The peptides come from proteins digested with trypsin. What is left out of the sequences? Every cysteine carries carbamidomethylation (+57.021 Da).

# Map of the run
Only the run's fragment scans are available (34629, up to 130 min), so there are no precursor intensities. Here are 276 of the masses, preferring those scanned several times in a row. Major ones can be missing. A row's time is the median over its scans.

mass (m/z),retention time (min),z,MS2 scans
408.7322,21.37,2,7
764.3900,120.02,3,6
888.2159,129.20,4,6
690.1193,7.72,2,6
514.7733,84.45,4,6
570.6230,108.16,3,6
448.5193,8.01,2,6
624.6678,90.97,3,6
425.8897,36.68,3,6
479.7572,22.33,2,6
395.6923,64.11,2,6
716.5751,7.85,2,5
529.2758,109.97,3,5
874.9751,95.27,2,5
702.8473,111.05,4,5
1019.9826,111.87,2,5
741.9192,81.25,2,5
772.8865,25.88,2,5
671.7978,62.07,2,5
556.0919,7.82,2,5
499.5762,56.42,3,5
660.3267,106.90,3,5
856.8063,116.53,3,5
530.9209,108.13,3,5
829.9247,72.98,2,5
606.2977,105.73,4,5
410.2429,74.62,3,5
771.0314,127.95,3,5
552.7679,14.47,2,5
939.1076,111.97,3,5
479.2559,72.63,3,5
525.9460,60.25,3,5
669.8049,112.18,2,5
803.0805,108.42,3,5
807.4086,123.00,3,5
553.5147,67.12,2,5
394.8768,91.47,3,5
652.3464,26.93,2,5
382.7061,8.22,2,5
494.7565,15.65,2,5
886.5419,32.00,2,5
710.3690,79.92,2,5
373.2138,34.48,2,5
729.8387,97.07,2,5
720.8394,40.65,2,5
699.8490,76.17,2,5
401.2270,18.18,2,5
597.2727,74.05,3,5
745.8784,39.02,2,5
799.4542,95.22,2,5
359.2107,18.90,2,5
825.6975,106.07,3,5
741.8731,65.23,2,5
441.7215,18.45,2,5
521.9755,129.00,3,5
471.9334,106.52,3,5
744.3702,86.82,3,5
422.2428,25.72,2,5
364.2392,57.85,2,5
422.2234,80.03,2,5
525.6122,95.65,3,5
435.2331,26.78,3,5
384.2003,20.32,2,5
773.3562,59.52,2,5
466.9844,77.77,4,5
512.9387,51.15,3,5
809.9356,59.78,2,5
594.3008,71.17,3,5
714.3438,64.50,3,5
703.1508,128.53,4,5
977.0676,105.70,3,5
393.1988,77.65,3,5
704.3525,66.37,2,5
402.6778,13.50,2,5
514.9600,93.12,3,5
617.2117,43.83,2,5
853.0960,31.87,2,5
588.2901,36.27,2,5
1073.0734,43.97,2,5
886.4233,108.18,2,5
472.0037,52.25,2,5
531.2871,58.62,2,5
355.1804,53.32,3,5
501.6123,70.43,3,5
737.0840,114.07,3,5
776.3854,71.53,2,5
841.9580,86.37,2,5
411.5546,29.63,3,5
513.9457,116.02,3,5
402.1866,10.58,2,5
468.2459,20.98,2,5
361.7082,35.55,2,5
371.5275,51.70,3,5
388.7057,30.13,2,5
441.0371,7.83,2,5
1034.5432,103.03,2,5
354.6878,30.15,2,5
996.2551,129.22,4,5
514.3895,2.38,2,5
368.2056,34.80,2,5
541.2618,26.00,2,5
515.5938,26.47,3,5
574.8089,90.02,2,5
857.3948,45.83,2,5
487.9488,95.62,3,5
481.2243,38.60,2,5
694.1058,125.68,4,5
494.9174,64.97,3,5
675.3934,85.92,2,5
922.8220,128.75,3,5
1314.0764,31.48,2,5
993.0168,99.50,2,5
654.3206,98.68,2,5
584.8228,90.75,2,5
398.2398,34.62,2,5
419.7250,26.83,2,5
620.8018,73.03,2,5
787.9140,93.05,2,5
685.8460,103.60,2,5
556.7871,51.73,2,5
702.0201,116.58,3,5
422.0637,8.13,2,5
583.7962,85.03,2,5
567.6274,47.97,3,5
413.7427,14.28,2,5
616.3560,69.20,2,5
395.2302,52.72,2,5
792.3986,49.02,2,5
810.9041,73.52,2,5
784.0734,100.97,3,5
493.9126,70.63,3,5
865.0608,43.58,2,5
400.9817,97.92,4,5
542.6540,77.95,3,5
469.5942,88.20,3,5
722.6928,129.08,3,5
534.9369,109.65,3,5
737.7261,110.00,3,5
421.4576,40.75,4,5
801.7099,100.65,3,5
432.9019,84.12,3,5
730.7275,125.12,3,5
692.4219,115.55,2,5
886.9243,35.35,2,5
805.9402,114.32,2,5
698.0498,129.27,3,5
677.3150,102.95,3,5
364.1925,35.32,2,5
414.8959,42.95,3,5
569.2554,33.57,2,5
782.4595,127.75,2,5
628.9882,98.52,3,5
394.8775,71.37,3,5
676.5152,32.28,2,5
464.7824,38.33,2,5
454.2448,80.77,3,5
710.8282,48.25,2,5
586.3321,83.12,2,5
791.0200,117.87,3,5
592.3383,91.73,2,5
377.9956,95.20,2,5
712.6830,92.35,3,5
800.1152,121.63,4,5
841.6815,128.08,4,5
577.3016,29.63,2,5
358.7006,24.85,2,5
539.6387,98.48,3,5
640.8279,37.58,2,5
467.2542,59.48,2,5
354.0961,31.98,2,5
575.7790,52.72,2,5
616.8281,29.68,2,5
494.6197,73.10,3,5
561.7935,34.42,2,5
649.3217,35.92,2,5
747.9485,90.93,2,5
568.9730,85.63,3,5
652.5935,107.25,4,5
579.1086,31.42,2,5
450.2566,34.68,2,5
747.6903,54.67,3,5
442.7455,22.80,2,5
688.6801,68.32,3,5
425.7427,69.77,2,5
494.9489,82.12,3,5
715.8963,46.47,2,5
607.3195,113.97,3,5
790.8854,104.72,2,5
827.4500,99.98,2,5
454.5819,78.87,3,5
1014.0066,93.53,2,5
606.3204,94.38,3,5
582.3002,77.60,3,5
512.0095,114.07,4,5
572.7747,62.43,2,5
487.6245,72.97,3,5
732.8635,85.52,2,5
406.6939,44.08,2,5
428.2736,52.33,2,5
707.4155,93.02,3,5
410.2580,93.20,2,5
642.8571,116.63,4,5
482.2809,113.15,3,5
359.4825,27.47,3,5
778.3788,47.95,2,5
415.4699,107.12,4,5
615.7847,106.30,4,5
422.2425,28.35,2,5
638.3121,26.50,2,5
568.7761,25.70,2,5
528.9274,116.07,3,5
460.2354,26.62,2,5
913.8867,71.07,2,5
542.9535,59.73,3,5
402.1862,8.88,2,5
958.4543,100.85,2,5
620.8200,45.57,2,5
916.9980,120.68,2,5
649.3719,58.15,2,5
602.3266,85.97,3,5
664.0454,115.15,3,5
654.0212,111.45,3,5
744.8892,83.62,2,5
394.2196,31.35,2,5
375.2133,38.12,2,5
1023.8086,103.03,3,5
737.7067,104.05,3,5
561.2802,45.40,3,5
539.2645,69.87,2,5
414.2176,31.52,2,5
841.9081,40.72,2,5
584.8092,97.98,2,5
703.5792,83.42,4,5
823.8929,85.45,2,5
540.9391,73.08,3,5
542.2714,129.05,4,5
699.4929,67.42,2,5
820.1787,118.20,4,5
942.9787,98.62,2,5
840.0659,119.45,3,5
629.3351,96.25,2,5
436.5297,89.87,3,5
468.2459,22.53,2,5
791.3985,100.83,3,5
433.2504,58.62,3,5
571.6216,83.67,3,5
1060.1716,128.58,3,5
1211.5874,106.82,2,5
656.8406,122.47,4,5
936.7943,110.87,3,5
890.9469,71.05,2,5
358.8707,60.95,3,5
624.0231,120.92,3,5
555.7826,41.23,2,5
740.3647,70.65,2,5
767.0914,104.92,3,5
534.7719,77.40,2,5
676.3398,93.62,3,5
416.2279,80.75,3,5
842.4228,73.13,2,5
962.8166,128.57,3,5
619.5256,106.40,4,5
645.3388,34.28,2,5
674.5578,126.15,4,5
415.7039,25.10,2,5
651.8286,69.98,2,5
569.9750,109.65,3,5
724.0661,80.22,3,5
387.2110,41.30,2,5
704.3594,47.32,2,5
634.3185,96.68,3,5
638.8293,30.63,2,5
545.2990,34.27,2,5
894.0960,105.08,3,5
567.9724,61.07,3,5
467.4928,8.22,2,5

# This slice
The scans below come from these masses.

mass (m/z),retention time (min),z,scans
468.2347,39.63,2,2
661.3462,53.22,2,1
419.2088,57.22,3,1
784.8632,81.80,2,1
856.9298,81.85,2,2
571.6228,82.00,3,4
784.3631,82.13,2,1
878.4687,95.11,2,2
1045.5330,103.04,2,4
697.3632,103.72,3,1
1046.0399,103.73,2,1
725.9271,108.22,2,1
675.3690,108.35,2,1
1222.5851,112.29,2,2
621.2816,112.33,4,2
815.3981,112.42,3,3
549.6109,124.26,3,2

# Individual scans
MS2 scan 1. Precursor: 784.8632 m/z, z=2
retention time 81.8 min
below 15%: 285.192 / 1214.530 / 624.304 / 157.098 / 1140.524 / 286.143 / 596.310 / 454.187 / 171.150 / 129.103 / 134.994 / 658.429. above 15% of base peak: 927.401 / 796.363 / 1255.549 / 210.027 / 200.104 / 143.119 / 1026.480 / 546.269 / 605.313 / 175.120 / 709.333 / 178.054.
Peak labels: 175.120 [y1], 200.104 [b3], 286.143 [internal-GID], 546.269 [y5], 624.304 [b7-NH3], 709.333 [y6], 796.363 [y7], 927.401 [y8], 1026.480 [y9], 1140.524 [y10], 1255.549 [y11]
Matches:
- AAGIDNVMSYGENAR picked at isotope +1 (99%)

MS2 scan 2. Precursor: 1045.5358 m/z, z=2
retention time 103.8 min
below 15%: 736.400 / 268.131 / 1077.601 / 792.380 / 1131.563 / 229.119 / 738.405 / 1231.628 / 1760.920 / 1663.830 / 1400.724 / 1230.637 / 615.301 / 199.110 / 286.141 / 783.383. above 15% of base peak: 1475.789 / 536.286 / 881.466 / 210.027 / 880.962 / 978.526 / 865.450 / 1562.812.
Peak labels: 199.110 [internal-TP], 229.119 [b2], 268.131 [internal-PTS-H2O], 286.141 [internal-PTS], 536.286 [y4], 615.301 [b6], 736.400 [y6], 738.405 [y13(2+)], 865.450 [y7], 880.962 [y16(2+)], 881.466 [y16(2+) M+1], 978.526 [y8], 1077.601 [y9], 1475.789 [y13], 1562.812 [y14], 1760.920 [y16]
Matches:
- VETPTSPETAVLETVPYTR (99%)

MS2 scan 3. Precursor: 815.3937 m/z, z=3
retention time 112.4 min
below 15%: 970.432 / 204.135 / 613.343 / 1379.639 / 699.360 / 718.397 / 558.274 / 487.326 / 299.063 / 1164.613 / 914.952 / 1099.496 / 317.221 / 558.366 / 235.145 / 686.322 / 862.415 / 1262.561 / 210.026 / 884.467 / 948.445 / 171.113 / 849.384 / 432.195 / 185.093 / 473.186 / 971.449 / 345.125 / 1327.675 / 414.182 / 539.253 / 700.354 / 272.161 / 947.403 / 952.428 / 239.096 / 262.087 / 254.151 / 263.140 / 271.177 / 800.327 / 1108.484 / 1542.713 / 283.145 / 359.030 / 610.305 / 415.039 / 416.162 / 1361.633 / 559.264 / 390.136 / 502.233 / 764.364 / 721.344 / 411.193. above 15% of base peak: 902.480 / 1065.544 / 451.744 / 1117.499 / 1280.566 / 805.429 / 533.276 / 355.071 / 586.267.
Peak labels: 171.113 [b2], 185.093 [internal-PS], 204.135 [y2], 235.145 [internal-YV-CO], 254.151 [b3-H2O], 262.087 [internal-TC], 263.140 [internal-YV], 272.161 [b3], 317.221 [y3], 345.125 [internal-CPS], 414.182 [b4-H2O], 416.162 [internal-PSCA], 432.195 [b4], 451.744 [y9(2+)], 473.186 [internal-PSCAG], 487.326 [y5], 502.233 [internal-PEGAF], 533.276 [y10(2+)], 558.366 [y6], 586.267 [internal-PSCAGL], 718.397 [y7], 805.429 [y8], 884.467 [y9-H2O], 902.480 [y9], 914.952 [y17(2+)], 952.428 [b10-H2O], 970.432 [b10], 1065.544 [y10], 1099.496 [b11-H2O], 1117.499 [b11], 1164.613 [y11], 1262.561 [b12-H2O], 1280.566 [b12], 1327.675 [y12], 1361.633 [b13-H2O], 1379.639 [b13], 1542.713 [b14]
Matches:
- GITCPSPEGAFYVYPSCAGLIGK (99%)

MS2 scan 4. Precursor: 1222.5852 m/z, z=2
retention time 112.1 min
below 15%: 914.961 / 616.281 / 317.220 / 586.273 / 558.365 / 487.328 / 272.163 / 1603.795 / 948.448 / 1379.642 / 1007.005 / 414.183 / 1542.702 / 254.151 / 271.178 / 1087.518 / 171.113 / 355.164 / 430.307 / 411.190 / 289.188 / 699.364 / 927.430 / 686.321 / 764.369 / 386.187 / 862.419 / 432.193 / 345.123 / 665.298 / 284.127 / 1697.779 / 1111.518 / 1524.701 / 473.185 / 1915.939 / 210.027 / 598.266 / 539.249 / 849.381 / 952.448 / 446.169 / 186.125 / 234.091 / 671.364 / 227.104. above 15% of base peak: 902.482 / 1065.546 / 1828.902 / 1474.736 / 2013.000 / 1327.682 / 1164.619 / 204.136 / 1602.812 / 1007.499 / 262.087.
Same neutral mass as scan 3, in a different charge state and at about the same time. Recurring here: that scan's y3, y5, y6, y9, y10, y11, y12 and y17(2+).
Peak labels: 171.113 [b2], 186.125 [y2-H2O], 204.136 [y2], 227.104 [internal-PE], 234.091 [internal-TC-CO], 254.151 [b3-H2O], 262.087 [internal-TC], 272.163 [b3], 284.127 [internal-PEG], 317.220 [y3], 345.123 [internal-CPS], 355.164 [internal-PEGA], 411.190 [internal-PSPE], 414.183 [b4-H2O], 430.307 [y4], 432.193 [b4], 473.185 [internal-PSCAG], 487.328 [y5], 539.249 [internal-PSPEGA], 558.365 [y6], 586.273 [internal-PSCAGL], 598.266 [b6-H2O], 616.281 [b6], 665.298 [internal-PEGAFY], 902.482 [y9], 914.961 [y17(2+)], 1007.005 [y19(2+)], 1007.499 [y19(2+) M+1], 1065.546 [y10], 1164.619 [y11], 1327.682 [y12], 1379.642 [b13], 1474.736 [y13], 1524.701 [b14-H2O], 1542.702 [b14], 1602.812 [y15], 1828.902 [y17], 1915.939 [y18], 2013.000 [y19]
Matches:
- GITCPSPEGAFYVYPSCAGLIGK (99%)

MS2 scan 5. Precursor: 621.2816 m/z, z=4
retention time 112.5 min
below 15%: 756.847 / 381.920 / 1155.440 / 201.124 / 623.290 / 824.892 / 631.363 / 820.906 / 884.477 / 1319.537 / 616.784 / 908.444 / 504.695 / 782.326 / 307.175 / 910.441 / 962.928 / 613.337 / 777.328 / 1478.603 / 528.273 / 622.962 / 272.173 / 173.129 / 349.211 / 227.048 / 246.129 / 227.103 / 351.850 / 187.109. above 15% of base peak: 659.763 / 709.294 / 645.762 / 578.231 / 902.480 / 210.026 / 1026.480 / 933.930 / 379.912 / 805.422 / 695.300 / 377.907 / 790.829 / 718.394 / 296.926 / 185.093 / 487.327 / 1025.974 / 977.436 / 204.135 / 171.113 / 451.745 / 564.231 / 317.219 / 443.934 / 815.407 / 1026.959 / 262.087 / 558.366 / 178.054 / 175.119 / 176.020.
Against scan 3, this peptide measures about 37.94 Da heavier. Recurring here: scan 3's y2, y3, y5, y6, y7, y8, y9 and y9(2+). Shifted by that mass, divided by the ion's charge: scan 3's b11 to 1155.440, y17(2+) to 933.930.
Peak labels: 171.113 [b2], 187.109 [y2-NH3], 204.135 [y2], 317.219 [y3], 451.745 [y9(2+)], 487.327 [y5], 558.366 [y6], 616.784 [precursor-H2O(4+)], 718.394 [y7], 805.422 [y8], 884.477 [y9-H2O], 902.480 [y9], 933.930 [y17(2+)], 977.436 [y18(2+)], 1025.974 [y19(2+)], 1026.480 [y19(2+) M+1], 1155.440 [b11]
Matches:
- GITCPSPEGAFYVYPSCAGLIGK plus a calcium ion in place of two protons (+37.947 Da), site not determined (90%)

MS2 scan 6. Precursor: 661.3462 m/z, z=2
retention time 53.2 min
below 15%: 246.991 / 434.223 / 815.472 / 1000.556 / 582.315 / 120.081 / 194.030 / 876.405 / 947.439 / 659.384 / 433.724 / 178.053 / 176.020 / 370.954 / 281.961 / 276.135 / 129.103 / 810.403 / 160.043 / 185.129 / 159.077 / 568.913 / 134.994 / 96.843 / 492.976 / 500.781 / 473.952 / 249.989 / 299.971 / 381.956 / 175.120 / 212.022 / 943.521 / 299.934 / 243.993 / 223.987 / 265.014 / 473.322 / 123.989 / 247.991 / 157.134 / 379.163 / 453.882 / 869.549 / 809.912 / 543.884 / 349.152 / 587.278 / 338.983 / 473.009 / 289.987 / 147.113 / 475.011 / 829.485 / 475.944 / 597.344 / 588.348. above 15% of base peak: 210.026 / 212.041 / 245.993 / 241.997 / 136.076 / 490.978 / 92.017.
Peak labels: 129.103 [y1-H2O], 136.076 [immonium Y], 147.113 [y1], 159.077 [b2], 379.163 [b4], 473.322 [y4], 500.781 [y10(2+)], 582.315 [y11(2+)], 588.348 [y5], 659.384 [y6], 815.472 [y8], 1000.556 [y10]
Matches:
- SAYGQGVADAVRK (90%)
Likely also present: GAFVASTTPDEAR, 2+, precursor 661.32. Ions: 175.120 [y1], 276.135 [b3], 587.278 [y5], 876.405 [y8], 947.439 [y9]

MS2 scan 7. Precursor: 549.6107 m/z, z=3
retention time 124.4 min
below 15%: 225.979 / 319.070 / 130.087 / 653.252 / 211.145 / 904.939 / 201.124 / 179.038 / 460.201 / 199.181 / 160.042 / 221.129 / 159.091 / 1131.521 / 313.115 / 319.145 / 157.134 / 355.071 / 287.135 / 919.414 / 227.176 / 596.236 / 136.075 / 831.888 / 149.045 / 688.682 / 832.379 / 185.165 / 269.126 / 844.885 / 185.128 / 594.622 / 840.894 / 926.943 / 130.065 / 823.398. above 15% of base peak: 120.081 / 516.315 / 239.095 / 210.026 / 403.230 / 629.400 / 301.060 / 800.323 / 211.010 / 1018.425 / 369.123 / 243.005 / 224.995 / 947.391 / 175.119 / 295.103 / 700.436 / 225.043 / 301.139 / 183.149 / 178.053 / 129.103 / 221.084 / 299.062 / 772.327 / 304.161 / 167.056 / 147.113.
Peak labels: 120.081 [immonium F], 175.119 [y1], 201.124 [a2], 287.135 [y2-NH3], 304.161 [y2], 403.230 [y3], 516.315 [y4], 596.236 [b5], 629.400 [y5], 653.252 [b6], 700.436 [y6], 772.327 [a7], 800.323 [b7], 947.391 [b8], 1018.425 [b9], 1131.521 [b10]
Matches:
- DIDHDGFFALLVER (99%)

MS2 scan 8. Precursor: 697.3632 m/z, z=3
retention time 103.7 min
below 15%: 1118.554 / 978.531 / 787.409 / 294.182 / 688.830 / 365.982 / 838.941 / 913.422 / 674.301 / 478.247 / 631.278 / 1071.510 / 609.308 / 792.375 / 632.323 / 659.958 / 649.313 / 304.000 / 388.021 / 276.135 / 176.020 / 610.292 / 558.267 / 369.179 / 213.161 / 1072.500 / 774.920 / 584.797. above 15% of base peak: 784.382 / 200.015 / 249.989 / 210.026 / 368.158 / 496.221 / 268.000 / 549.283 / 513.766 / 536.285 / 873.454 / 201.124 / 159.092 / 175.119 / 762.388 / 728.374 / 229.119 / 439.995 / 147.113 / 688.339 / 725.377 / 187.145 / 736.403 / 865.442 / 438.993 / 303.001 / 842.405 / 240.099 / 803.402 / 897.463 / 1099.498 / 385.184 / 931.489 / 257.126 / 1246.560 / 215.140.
Same neutral mass as scan 2, at another charge and at about the same time. The peaks in common include that scan's b2, y4, y6, y7 and y8.
Peak labels: 175.119 [y1], 201.124 [a2], 229.119 [b2], 536.285 [y4], 736.403 [y6], 865.442 [y7], 931.489 [y17(2+)], 978.531 [y8]
Matches:
- VETPTSPETAVLETVPYTR (90%)

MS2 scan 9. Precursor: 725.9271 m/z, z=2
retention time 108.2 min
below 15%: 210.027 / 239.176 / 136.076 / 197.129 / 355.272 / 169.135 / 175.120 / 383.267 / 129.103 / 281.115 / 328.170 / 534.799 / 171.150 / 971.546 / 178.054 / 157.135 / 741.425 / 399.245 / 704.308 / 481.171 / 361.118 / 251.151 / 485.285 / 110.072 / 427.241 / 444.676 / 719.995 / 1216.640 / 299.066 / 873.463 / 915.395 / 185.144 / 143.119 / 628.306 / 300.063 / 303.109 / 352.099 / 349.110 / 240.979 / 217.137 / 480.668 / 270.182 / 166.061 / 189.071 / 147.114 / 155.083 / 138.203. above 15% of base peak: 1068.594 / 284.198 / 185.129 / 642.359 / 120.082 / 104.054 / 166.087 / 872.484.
Peak labels: 104.054 [immonium M], 155.083 [internal-PG], 157.135 [a2], 169.135 [internal-VP-CO], 175.120 [y1], 185.129 [b2], 197.129 [internal-VP], 270.182 [internal-AVV], 284.198 [b3], 328.170 [internal-PVM], 355.272 [a4], 383.267 [b4], 427.241 [internal-VPVM], 534.799 [y10(2+)], 642.359 [y6], 741.425 [y7], 971.546 [y9], 1068.594 [y10]
Matches:
- LAVVPVMVPGLAER (99%)

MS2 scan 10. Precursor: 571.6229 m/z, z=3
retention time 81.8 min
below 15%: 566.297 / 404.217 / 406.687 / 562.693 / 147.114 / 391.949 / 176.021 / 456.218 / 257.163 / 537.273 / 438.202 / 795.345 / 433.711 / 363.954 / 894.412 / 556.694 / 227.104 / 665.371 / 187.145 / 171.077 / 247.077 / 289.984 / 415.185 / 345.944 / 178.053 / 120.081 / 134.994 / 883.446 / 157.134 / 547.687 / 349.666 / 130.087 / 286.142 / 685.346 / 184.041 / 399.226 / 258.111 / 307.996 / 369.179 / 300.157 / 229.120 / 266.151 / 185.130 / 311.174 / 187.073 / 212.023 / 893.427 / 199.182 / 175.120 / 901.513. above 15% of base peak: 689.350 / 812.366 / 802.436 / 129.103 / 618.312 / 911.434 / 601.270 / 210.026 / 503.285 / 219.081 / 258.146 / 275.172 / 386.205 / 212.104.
Peak labels: 129.103 [y1-H2O], 130.087 [y1-NH3], 147.114 [y1], 157.134 [internal-LA-CO], 185.130 [internal-LA], 187.073 [internal-AD], 212.104 [internal-PN], 219.081 [a2], 227.104 [internal-PE], 229.120 [internal-VE], 247.077 [b2], 257.163 [y2-H2O], 258.111 [internal-EQ], 258.146 [y2-NH3], 275.172 [y2], 286.142 [internal-ADV], 300.157 [internal-LAD], 311.174 [internal-PNV], 349.666 [b6(2+)], 386.205 [y3-H2O], 399.226 [internal-VLAD], 404.217 [y3], 406.687 [b7(2+)], 415.185 [internal-ADVE], 438.202 [internal-PEPN], 456.218 [b8(2+)], 503.285 [y4], 537.273 [internal-PEPNV], 601.270 [b5], 618.312 [y5], 689.350 [y6], 795.345 [b7-NH3], 802.436 [y7], 812.366 [b7], 883.446 [a8], 893.427 [b8-H2O], 894.412 [b8-NH3], 901.513 [y8], 911.434 [b8]
Matches:
- DMKPEPNVLADVEQK (99%)

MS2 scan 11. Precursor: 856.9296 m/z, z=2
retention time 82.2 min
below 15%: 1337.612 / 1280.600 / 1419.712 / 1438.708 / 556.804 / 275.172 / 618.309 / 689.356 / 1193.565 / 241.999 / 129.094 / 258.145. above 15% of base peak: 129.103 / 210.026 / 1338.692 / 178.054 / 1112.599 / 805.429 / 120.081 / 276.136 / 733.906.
Same neutral mass as scan 10, in a different charge state and at about the same time. Shared peaks include scan 10's y2, y5 and y6.
Peak labels: 129.103 [y1-H2O], 258.145 [y2-NH3], 275.172 [y2], 556.804 [y10(2+)], 618.309 [y5], 689.356 [y6], 733.906 [y13(2+)], 1112.599 [y10], 1193.565 [b11-NH3], 1338.692 [y12], 1438.708 [b13]
Matches:
- DMKPEPNVLADVEQK (90%)

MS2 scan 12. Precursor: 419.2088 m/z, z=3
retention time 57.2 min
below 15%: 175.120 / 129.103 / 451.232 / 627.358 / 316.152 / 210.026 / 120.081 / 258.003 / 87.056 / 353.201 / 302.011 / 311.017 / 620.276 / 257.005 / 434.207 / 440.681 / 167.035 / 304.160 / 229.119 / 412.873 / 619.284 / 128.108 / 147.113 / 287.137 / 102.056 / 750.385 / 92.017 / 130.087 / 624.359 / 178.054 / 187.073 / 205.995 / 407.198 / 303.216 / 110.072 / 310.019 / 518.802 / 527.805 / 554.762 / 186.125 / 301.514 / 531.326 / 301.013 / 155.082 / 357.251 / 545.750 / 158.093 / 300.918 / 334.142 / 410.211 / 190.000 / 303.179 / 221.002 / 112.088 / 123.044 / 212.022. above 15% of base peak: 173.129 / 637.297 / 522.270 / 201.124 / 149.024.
Peak labels: -
Matches: no peptide assigned

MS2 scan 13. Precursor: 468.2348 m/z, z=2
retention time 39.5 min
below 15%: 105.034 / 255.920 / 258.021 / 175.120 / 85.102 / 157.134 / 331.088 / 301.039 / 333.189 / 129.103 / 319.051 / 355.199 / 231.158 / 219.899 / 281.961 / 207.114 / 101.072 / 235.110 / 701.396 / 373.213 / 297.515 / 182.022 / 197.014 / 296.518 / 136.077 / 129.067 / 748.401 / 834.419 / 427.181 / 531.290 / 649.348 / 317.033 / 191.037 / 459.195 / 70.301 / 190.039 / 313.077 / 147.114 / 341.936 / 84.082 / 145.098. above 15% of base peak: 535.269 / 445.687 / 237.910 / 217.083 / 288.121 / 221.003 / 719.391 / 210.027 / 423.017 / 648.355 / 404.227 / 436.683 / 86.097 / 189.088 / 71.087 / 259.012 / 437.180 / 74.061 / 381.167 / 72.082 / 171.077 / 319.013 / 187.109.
Peak labels: 74.061 [a1], 86.097 [immonium L/I], 175.120 [y1], 189.088 [a2], 217.083 [b2], 288.121 [b3], 333.189 [y3], 404.227 [y4], 535.269 [y5], 648.355 [y6], 719.391 [y7], 834.419 [y8]
Matches:
- TDAIMATGR (99%)

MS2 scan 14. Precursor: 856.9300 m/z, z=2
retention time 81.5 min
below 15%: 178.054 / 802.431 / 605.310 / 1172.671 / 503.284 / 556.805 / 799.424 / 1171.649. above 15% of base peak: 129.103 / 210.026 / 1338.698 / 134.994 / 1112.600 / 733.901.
Same precursor as scan 11. Shared peaks include scan 11's y10, y10(2+), y12 and y13(2+).
Peak labels: 129.103 [y1-H2O], 503.284 [y4], 556.805 [y10(2+)], 733.901 [y13(2+)], 799.424 [y14(2+)], 802.431 [y7], 1112.600 [y10], 1338.698 [y12]
Matches:
- DMKPEPNVLADVEQK (90%)

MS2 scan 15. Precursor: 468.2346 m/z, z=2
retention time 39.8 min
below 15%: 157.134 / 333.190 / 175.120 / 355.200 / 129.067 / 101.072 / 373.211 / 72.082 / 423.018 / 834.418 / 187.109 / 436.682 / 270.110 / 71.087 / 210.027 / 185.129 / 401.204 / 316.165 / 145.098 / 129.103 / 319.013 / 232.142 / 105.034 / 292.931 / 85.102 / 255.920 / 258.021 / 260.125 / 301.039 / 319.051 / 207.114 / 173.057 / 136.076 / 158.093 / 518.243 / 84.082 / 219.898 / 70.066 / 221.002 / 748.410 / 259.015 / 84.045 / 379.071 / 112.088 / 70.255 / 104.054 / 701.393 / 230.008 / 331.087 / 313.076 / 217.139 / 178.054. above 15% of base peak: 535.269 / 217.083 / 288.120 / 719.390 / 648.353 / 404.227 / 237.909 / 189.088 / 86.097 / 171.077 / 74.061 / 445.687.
The same precursor as scan 13 and at about the same time. The peaks in common include that scan's b3, y1, y3, y4, y5, y6, y7 and y8.
Peak labels: 74.061 [a1], 86.097 [immonium L/I], 104.054 [immonium M], 112.088 [immonium R-NH3], 157.134 [internal-AI-CO], 158.093 [y1-NH3], 175.120 [y1], 185.129 [internal-AI], 189.088 [a2], 217.083 [b2], 232.142 [y2], 260.125 [a3], 270.110 [b3-H2O], 288.120 [b3], 316.165 [y3-NH3], 333.190 [y3], 373.211 [a4], 401.204 [b4], 404.227 [y4], 518.243 [y5-NH3], 535.269 [y5], 648.353 [y6], 719.390 [y7], 834.418 [y8]
Matches:
- TDAIMATGR (99%)

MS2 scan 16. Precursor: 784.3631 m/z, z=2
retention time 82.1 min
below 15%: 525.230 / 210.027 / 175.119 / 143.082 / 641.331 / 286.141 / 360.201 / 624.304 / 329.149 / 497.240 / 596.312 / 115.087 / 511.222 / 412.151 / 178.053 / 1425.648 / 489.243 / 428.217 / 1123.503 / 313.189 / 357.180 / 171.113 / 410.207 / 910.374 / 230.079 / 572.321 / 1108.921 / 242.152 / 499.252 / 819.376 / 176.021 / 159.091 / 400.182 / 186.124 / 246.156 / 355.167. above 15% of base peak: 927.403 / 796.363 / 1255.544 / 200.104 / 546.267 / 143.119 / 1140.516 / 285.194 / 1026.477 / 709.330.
Peak labels: 115.087 [a2], 143.082 [b2], 143.119 [internal-GI-CO], 171.113 [internal-GI], 175.119 [y1], 200.104 [b3], 230.079 [internal-DN], 242.152 [internal-AGI], 246.156 [y2], 285.194 [a4], 286.141 [internal-GID], 313.189 [b4], 329.149 [internal-DNV], 357.180 [internal-AGID], 360.201 [y3], 400.182 [internal-GIDN], 410.207 [b5-H2O], 428.217 [b5], 489.243 [y4], 525.230 [b6-NH3], 546.267 [y5], 624.304 [b7-NH3], 641.331 [b7], 709.330 [y6], 796.363 [y7], 910.374 [y8-NH3], 927.403 [y8], 1026.477 [y9], 1140.516 [y10], 1255.544 [y11], 1425.648 [y13]
Matches:
- AAGIDNVMSYGENAR (99%)

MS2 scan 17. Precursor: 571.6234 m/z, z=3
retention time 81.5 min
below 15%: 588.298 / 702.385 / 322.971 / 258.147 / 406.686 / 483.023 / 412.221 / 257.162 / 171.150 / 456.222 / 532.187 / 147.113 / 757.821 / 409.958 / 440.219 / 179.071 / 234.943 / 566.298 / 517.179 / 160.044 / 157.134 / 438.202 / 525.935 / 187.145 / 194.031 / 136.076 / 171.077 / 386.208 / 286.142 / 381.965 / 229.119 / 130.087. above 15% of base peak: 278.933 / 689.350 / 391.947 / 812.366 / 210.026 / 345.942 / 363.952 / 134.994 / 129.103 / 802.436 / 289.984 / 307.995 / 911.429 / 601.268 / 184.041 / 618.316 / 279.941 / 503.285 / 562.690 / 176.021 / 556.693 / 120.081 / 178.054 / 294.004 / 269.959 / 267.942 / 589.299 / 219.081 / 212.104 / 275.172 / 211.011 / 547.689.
The same precursor as scan 10 and at about the same time. Shared peaks include scan 10's b8, b8(2+), y1, y2, y4, y5, y6 and y7.
Peak labels: 129.103 [y1-H2O], 130.087 [y1-NH3], 147.113 [y1], 219.081 [a2], 257.162 [y2-H2O], 258.147 [y2-NH3], 275.172 [y2], 286.142 [internal-ADV], 386.208 [y3-H2O], 406.686 [b7(2+)], 438.202 [internal-PEPN], 440.219 [internal-EPNV], 456.222 [b8(2+)], 503.285 [y4], 601.268 [b5], 618.316 [y5], 689.350 [y6], 802.436 [y7], 812.366 [b7], 911.429 [b8]
Matches:
- DMKPEPNVLADVEQK (99%)

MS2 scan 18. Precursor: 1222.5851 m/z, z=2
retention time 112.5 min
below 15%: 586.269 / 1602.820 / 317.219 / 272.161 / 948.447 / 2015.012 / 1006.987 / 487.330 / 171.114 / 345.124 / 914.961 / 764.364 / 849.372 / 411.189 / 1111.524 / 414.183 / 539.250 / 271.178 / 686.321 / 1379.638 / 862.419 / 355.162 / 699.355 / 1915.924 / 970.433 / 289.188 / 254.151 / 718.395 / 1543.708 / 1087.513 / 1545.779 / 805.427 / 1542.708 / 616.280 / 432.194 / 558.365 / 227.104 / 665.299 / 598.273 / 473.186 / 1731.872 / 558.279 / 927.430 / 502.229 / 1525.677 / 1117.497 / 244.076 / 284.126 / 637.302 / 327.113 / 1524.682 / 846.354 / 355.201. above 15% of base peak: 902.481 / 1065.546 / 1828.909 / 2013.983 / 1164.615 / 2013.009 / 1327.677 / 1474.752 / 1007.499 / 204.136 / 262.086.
Same precursor as scan 4 and at about the same time. Recurring here: that scan's y12, y13, y15, y17, y17(2+), y18, y19 and y19(2+).
Peak labels: 171.114 [b2], 204.136 [y2], 227.104 [internal-PE], 244.076 [internal-TC-H2O], 254.151 [b3-H2O], 262.086 [internal-TC], 272.161 [b3], 284.126 [internal-PEG], 317.219 [y3], 327.113 [internal-CPS-H2O], 345.124 [internal-CPS], 355.162 [internal-PEGA], 411.189 [internal-PSPE], 414.183 [b4-H2O], 432.194 [b4], 473.186 [internal-PSCAG], 487.330 [y5], 502.229 [internal-PEGAF], 539.250 [internal-PSPEGA], 558.365 [y6], 586.269 [internal-PSCAGL], 598.273 [b6-H2O], 616.280 [b6], 665.299 [internal-PEGAFY], 718.395 [y7], 805.427 [y8], 902.481 [y9], 914.961 [y17(2+)], 970.433 [b10], 1006.987 [y19(2+)], 1065.546 [y10], 1117.497 [b11], 1164.615 [y11], 1327.677 [y12], 1379.638 [b13], 1474.752 [y13], 1524.682 [b14-H2O], 1525.677 [b14-H2O M+1], 1542.708 [b14], 1543.708 [b14 M+1], 1545.779 [y14], 1602.820 [y15], 1731.872 [y16], 1828.909 [y17], 1915.924 [y18], 2013.009 [y19]
Matches:
- GITCPSPEGAFYVYPSCAGLIGK (99%)

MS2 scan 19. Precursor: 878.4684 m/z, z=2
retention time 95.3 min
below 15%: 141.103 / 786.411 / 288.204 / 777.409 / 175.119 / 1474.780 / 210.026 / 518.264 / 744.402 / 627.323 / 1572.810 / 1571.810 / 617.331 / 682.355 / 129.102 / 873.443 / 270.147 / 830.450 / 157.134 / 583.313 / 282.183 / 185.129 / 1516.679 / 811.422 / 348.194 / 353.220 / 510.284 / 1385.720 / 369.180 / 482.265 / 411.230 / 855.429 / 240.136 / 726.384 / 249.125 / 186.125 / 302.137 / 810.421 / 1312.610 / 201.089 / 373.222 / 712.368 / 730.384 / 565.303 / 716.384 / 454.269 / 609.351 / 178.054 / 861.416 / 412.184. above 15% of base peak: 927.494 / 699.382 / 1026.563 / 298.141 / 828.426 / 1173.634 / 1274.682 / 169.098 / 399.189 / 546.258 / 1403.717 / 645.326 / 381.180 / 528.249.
Peak labels: 141.103 [internal-AP-CO], 157.134 [a2], 169.098 [internal-AP], 175.119 [y1], 185.129 [b2], 201.089 [internal-AE], 240.136 [internal-APA], 249.125 [internal-TF], 282.183 [b3], 288.204 [y2], 298.141 [internal-PAE], 302.137 [internal-AET], 348.194 [internal-TFV], 353.220 [b4], 369.180 [internal-APAE], 399.189 [internal-PAET], 412.184 [internal-EPNA], 454.269 [a5], 482.265 [b5], 546.258 [internal-PAETF], 565.303 [b6-H2O], 583.313 [b6], 645.326 [internal-PAETFV], 682.355 [y6-NH3], 699.382 [y6], 712.368 [b7-H2O], 730.384 [b7], 777.409 [y14-H2O(2+)], 786.411 [y14(2+)], 810.421 [y7-H2O], 828.426 [y7], 927.494 [y8], 1026.563 [y9], 1173.634 [y10], 1274.682 [y11], 1385.720 [y12-H2O], 1403.717 [y12], 1571.810 [y14], 1572.810 [y14 M+1]
Matches:
- LAPAETFVVEPNAELR (99%)

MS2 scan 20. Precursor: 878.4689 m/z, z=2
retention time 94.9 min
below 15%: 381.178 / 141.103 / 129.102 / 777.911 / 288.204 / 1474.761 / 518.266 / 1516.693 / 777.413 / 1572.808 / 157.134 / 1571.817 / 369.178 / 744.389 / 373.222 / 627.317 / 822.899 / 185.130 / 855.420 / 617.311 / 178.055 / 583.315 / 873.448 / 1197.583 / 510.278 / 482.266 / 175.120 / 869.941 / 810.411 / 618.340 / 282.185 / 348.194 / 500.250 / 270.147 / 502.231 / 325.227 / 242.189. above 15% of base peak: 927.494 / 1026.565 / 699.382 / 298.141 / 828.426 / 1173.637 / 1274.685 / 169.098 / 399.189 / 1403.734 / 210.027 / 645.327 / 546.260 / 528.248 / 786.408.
Same precursor as scan 19 and at about the same time. Shared peaks include scan 19's y7, y8, y9, y10, y11, y12, y14 and y14(2+).
Peak labels: 141.103 [internal-AP-CO], 157.134 [a2], 169.098 [internal-AP], 175.120 [y1], 185.130 [b2], 282.185 [b3], 288.204 [y2], 298.141 [internal-PAE], 348.194 [internal-TFV], 369.178 [internal-APAE], 399.189 [internal-PAET], 482.266 [b5], 546.260 [internal-PAETF], 583.315 [b6], 645.327 [internal-PAETFV], 699.382 [y6], 777.413 [y14-H2O(2+)], 777.911 [y14-NH3(2+)], 786.408 [y14(2+)], 810.411 [y7-H2O], 828.426 [y7], 927.494 [y8], 1026.565 [y9], 1173.637 [y10], 1274.685 [y11], 1403.734 [y12], 1474.761 [y13], 1571.817 [y14], 1572.808 [y14 M+1]
Matches:
- LAPAETFVVEPNAELR (99%)

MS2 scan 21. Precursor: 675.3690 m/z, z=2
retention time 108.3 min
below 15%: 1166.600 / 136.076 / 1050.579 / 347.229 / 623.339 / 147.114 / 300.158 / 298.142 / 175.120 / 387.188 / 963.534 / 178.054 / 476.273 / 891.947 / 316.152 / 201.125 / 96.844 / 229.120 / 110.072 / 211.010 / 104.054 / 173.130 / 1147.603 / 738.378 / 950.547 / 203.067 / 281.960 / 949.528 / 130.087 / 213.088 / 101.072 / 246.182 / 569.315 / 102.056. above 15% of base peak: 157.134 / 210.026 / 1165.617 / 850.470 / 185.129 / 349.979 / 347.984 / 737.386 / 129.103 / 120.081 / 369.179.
Peak labels: 102.056 [immonium E], 120.081 [immonium F], 129.103 [y1-H2O], 130.087 [y1-NH3], 147.114 [y1], 157.134 [a2], 173.130 [internal-SL-CO], 185.129 [b2], 201.125 [internal-SL], 203.067 [internal-DS], 229.120 [internal-ID], 246.182 [y2], 298.142 [internal-IDS-H2O], 300.158 [b3], 316.152 [internal-IDS], 347.229 [y3], 369.179 [b4-H2O], 387.188 [b4], 476.273 [y4], 623.339 [y5], 737.386 [y6], 850.470 [y7], 1050.579 [y9], 1147.603 [y10-H2O], 1165.617 [y10]
Matches:
- AIDSLLNFETVK (99%)

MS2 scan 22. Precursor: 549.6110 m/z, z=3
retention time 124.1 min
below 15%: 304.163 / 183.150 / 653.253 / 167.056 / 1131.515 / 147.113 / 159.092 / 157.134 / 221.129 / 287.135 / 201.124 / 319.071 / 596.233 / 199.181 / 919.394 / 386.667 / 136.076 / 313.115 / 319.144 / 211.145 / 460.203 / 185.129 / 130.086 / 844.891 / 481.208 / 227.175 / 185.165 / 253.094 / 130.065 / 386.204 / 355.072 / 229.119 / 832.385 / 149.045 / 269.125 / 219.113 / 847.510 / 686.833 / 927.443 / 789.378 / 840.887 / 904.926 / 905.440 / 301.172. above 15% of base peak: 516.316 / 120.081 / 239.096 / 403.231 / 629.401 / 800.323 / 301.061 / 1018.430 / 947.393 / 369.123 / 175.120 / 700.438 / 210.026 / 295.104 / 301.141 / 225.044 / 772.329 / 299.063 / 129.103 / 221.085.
The same precursor as scan 7 and at about the same time. Shared peaks include scan 7's b9, b10, y1, y2, y3, y4, y5 and y6.
Peak labels: 120.081 [immonium F], 157.134 [internal-AL-CO], 175.120 [y1], 185.129 [internal-AL], 199.181 [internal-LL-CO], 201.124 [a2], 219.113 [internal-FA], 227.175 [internal-LL], 229.119 [b2], 253.094 [internal-DH], 287.135 [y2-NH3], 304.163 [y2], 386.204 [y3-NH3], 403.231 [y3], 481.208 [b4], 516.316 [y4], 596.233 [b5], 629.401 [y5], 653.253 [b6], 700.438 [y6], 772.329 [a7], 800.323 [b7], 847.510 [y7], 919.394 [a8], 947.393 [b8], 1018.430 [b9], 1131.515 [b10]
Matches:
- DIDHDGFFALLVER (99%)

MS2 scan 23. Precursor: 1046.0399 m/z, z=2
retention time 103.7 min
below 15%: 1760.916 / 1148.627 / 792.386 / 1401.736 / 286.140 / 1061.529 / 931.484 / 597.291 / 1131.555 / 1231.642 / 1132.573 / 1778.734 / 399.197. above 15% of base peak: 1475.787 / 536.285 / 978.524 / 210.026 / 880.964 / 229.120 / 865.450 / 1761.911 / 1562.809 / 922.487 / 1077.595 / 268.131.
Peak labels: 229.120 [b2], 268.131 [internal-PTS-H2O], 286.140 [internal-PTS], 536.285 [y4], 597.291 [b6-H2O], 865.450 [y7], 880.964 [y16(2+)], 922.487 [y17-H2O(2+)], 931.484 [y17(2+)], 978.524 [y8], 1077.595 [y9], 1148.627 [y10], 1475.787 [y13], 1562.809 [y14], 1760.916 [y16], 1761.911 [y16 M+1]
Matches:
- VETPTSPETAVLETVPYTR picked at isotope +1 (99%)

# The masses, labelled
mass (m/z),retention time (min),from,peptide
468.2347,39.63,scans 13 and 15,TDAIMATGR
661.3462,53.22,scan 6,SAYGQGVADAVRK
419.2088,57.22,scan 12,unknown
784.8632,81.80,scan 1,AAGIDNVMSYGENAR picked at isotope +1
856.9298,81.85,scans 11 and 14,DMKPEPNVLADVEQK
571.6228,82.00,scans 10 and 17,DMKPEPNVLADVEQK
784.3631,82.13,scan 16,AAGIDNVMSYGENAR
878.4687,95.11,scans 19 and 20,LAPAETFVVEPNAELR
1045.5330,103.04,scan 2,VETPTSPETAVLETVPYTR
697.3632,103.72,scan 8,VETPTSPETAVLETVPYTR
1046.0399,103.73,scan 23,VETPTSPETAVLETVPYTR picked at isotope +1
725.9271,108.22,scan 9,LAVVPVMVPGLAER
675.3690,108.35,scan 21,AIDSLLNFETVK
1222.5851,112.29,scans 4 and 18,GITCPSPEGAFYVYPSCAGLIGK
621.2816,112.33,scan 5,"GITCPSPEGAFYVYPSCAGLIGK and a calcium ion in place of two protons (+37.947 Da), position not fixed by the fragments"
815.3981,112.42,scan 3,GITCPSPEGAFYVYPSCAGLIGK
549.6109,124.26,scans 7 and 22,DIDHDGFFALLVER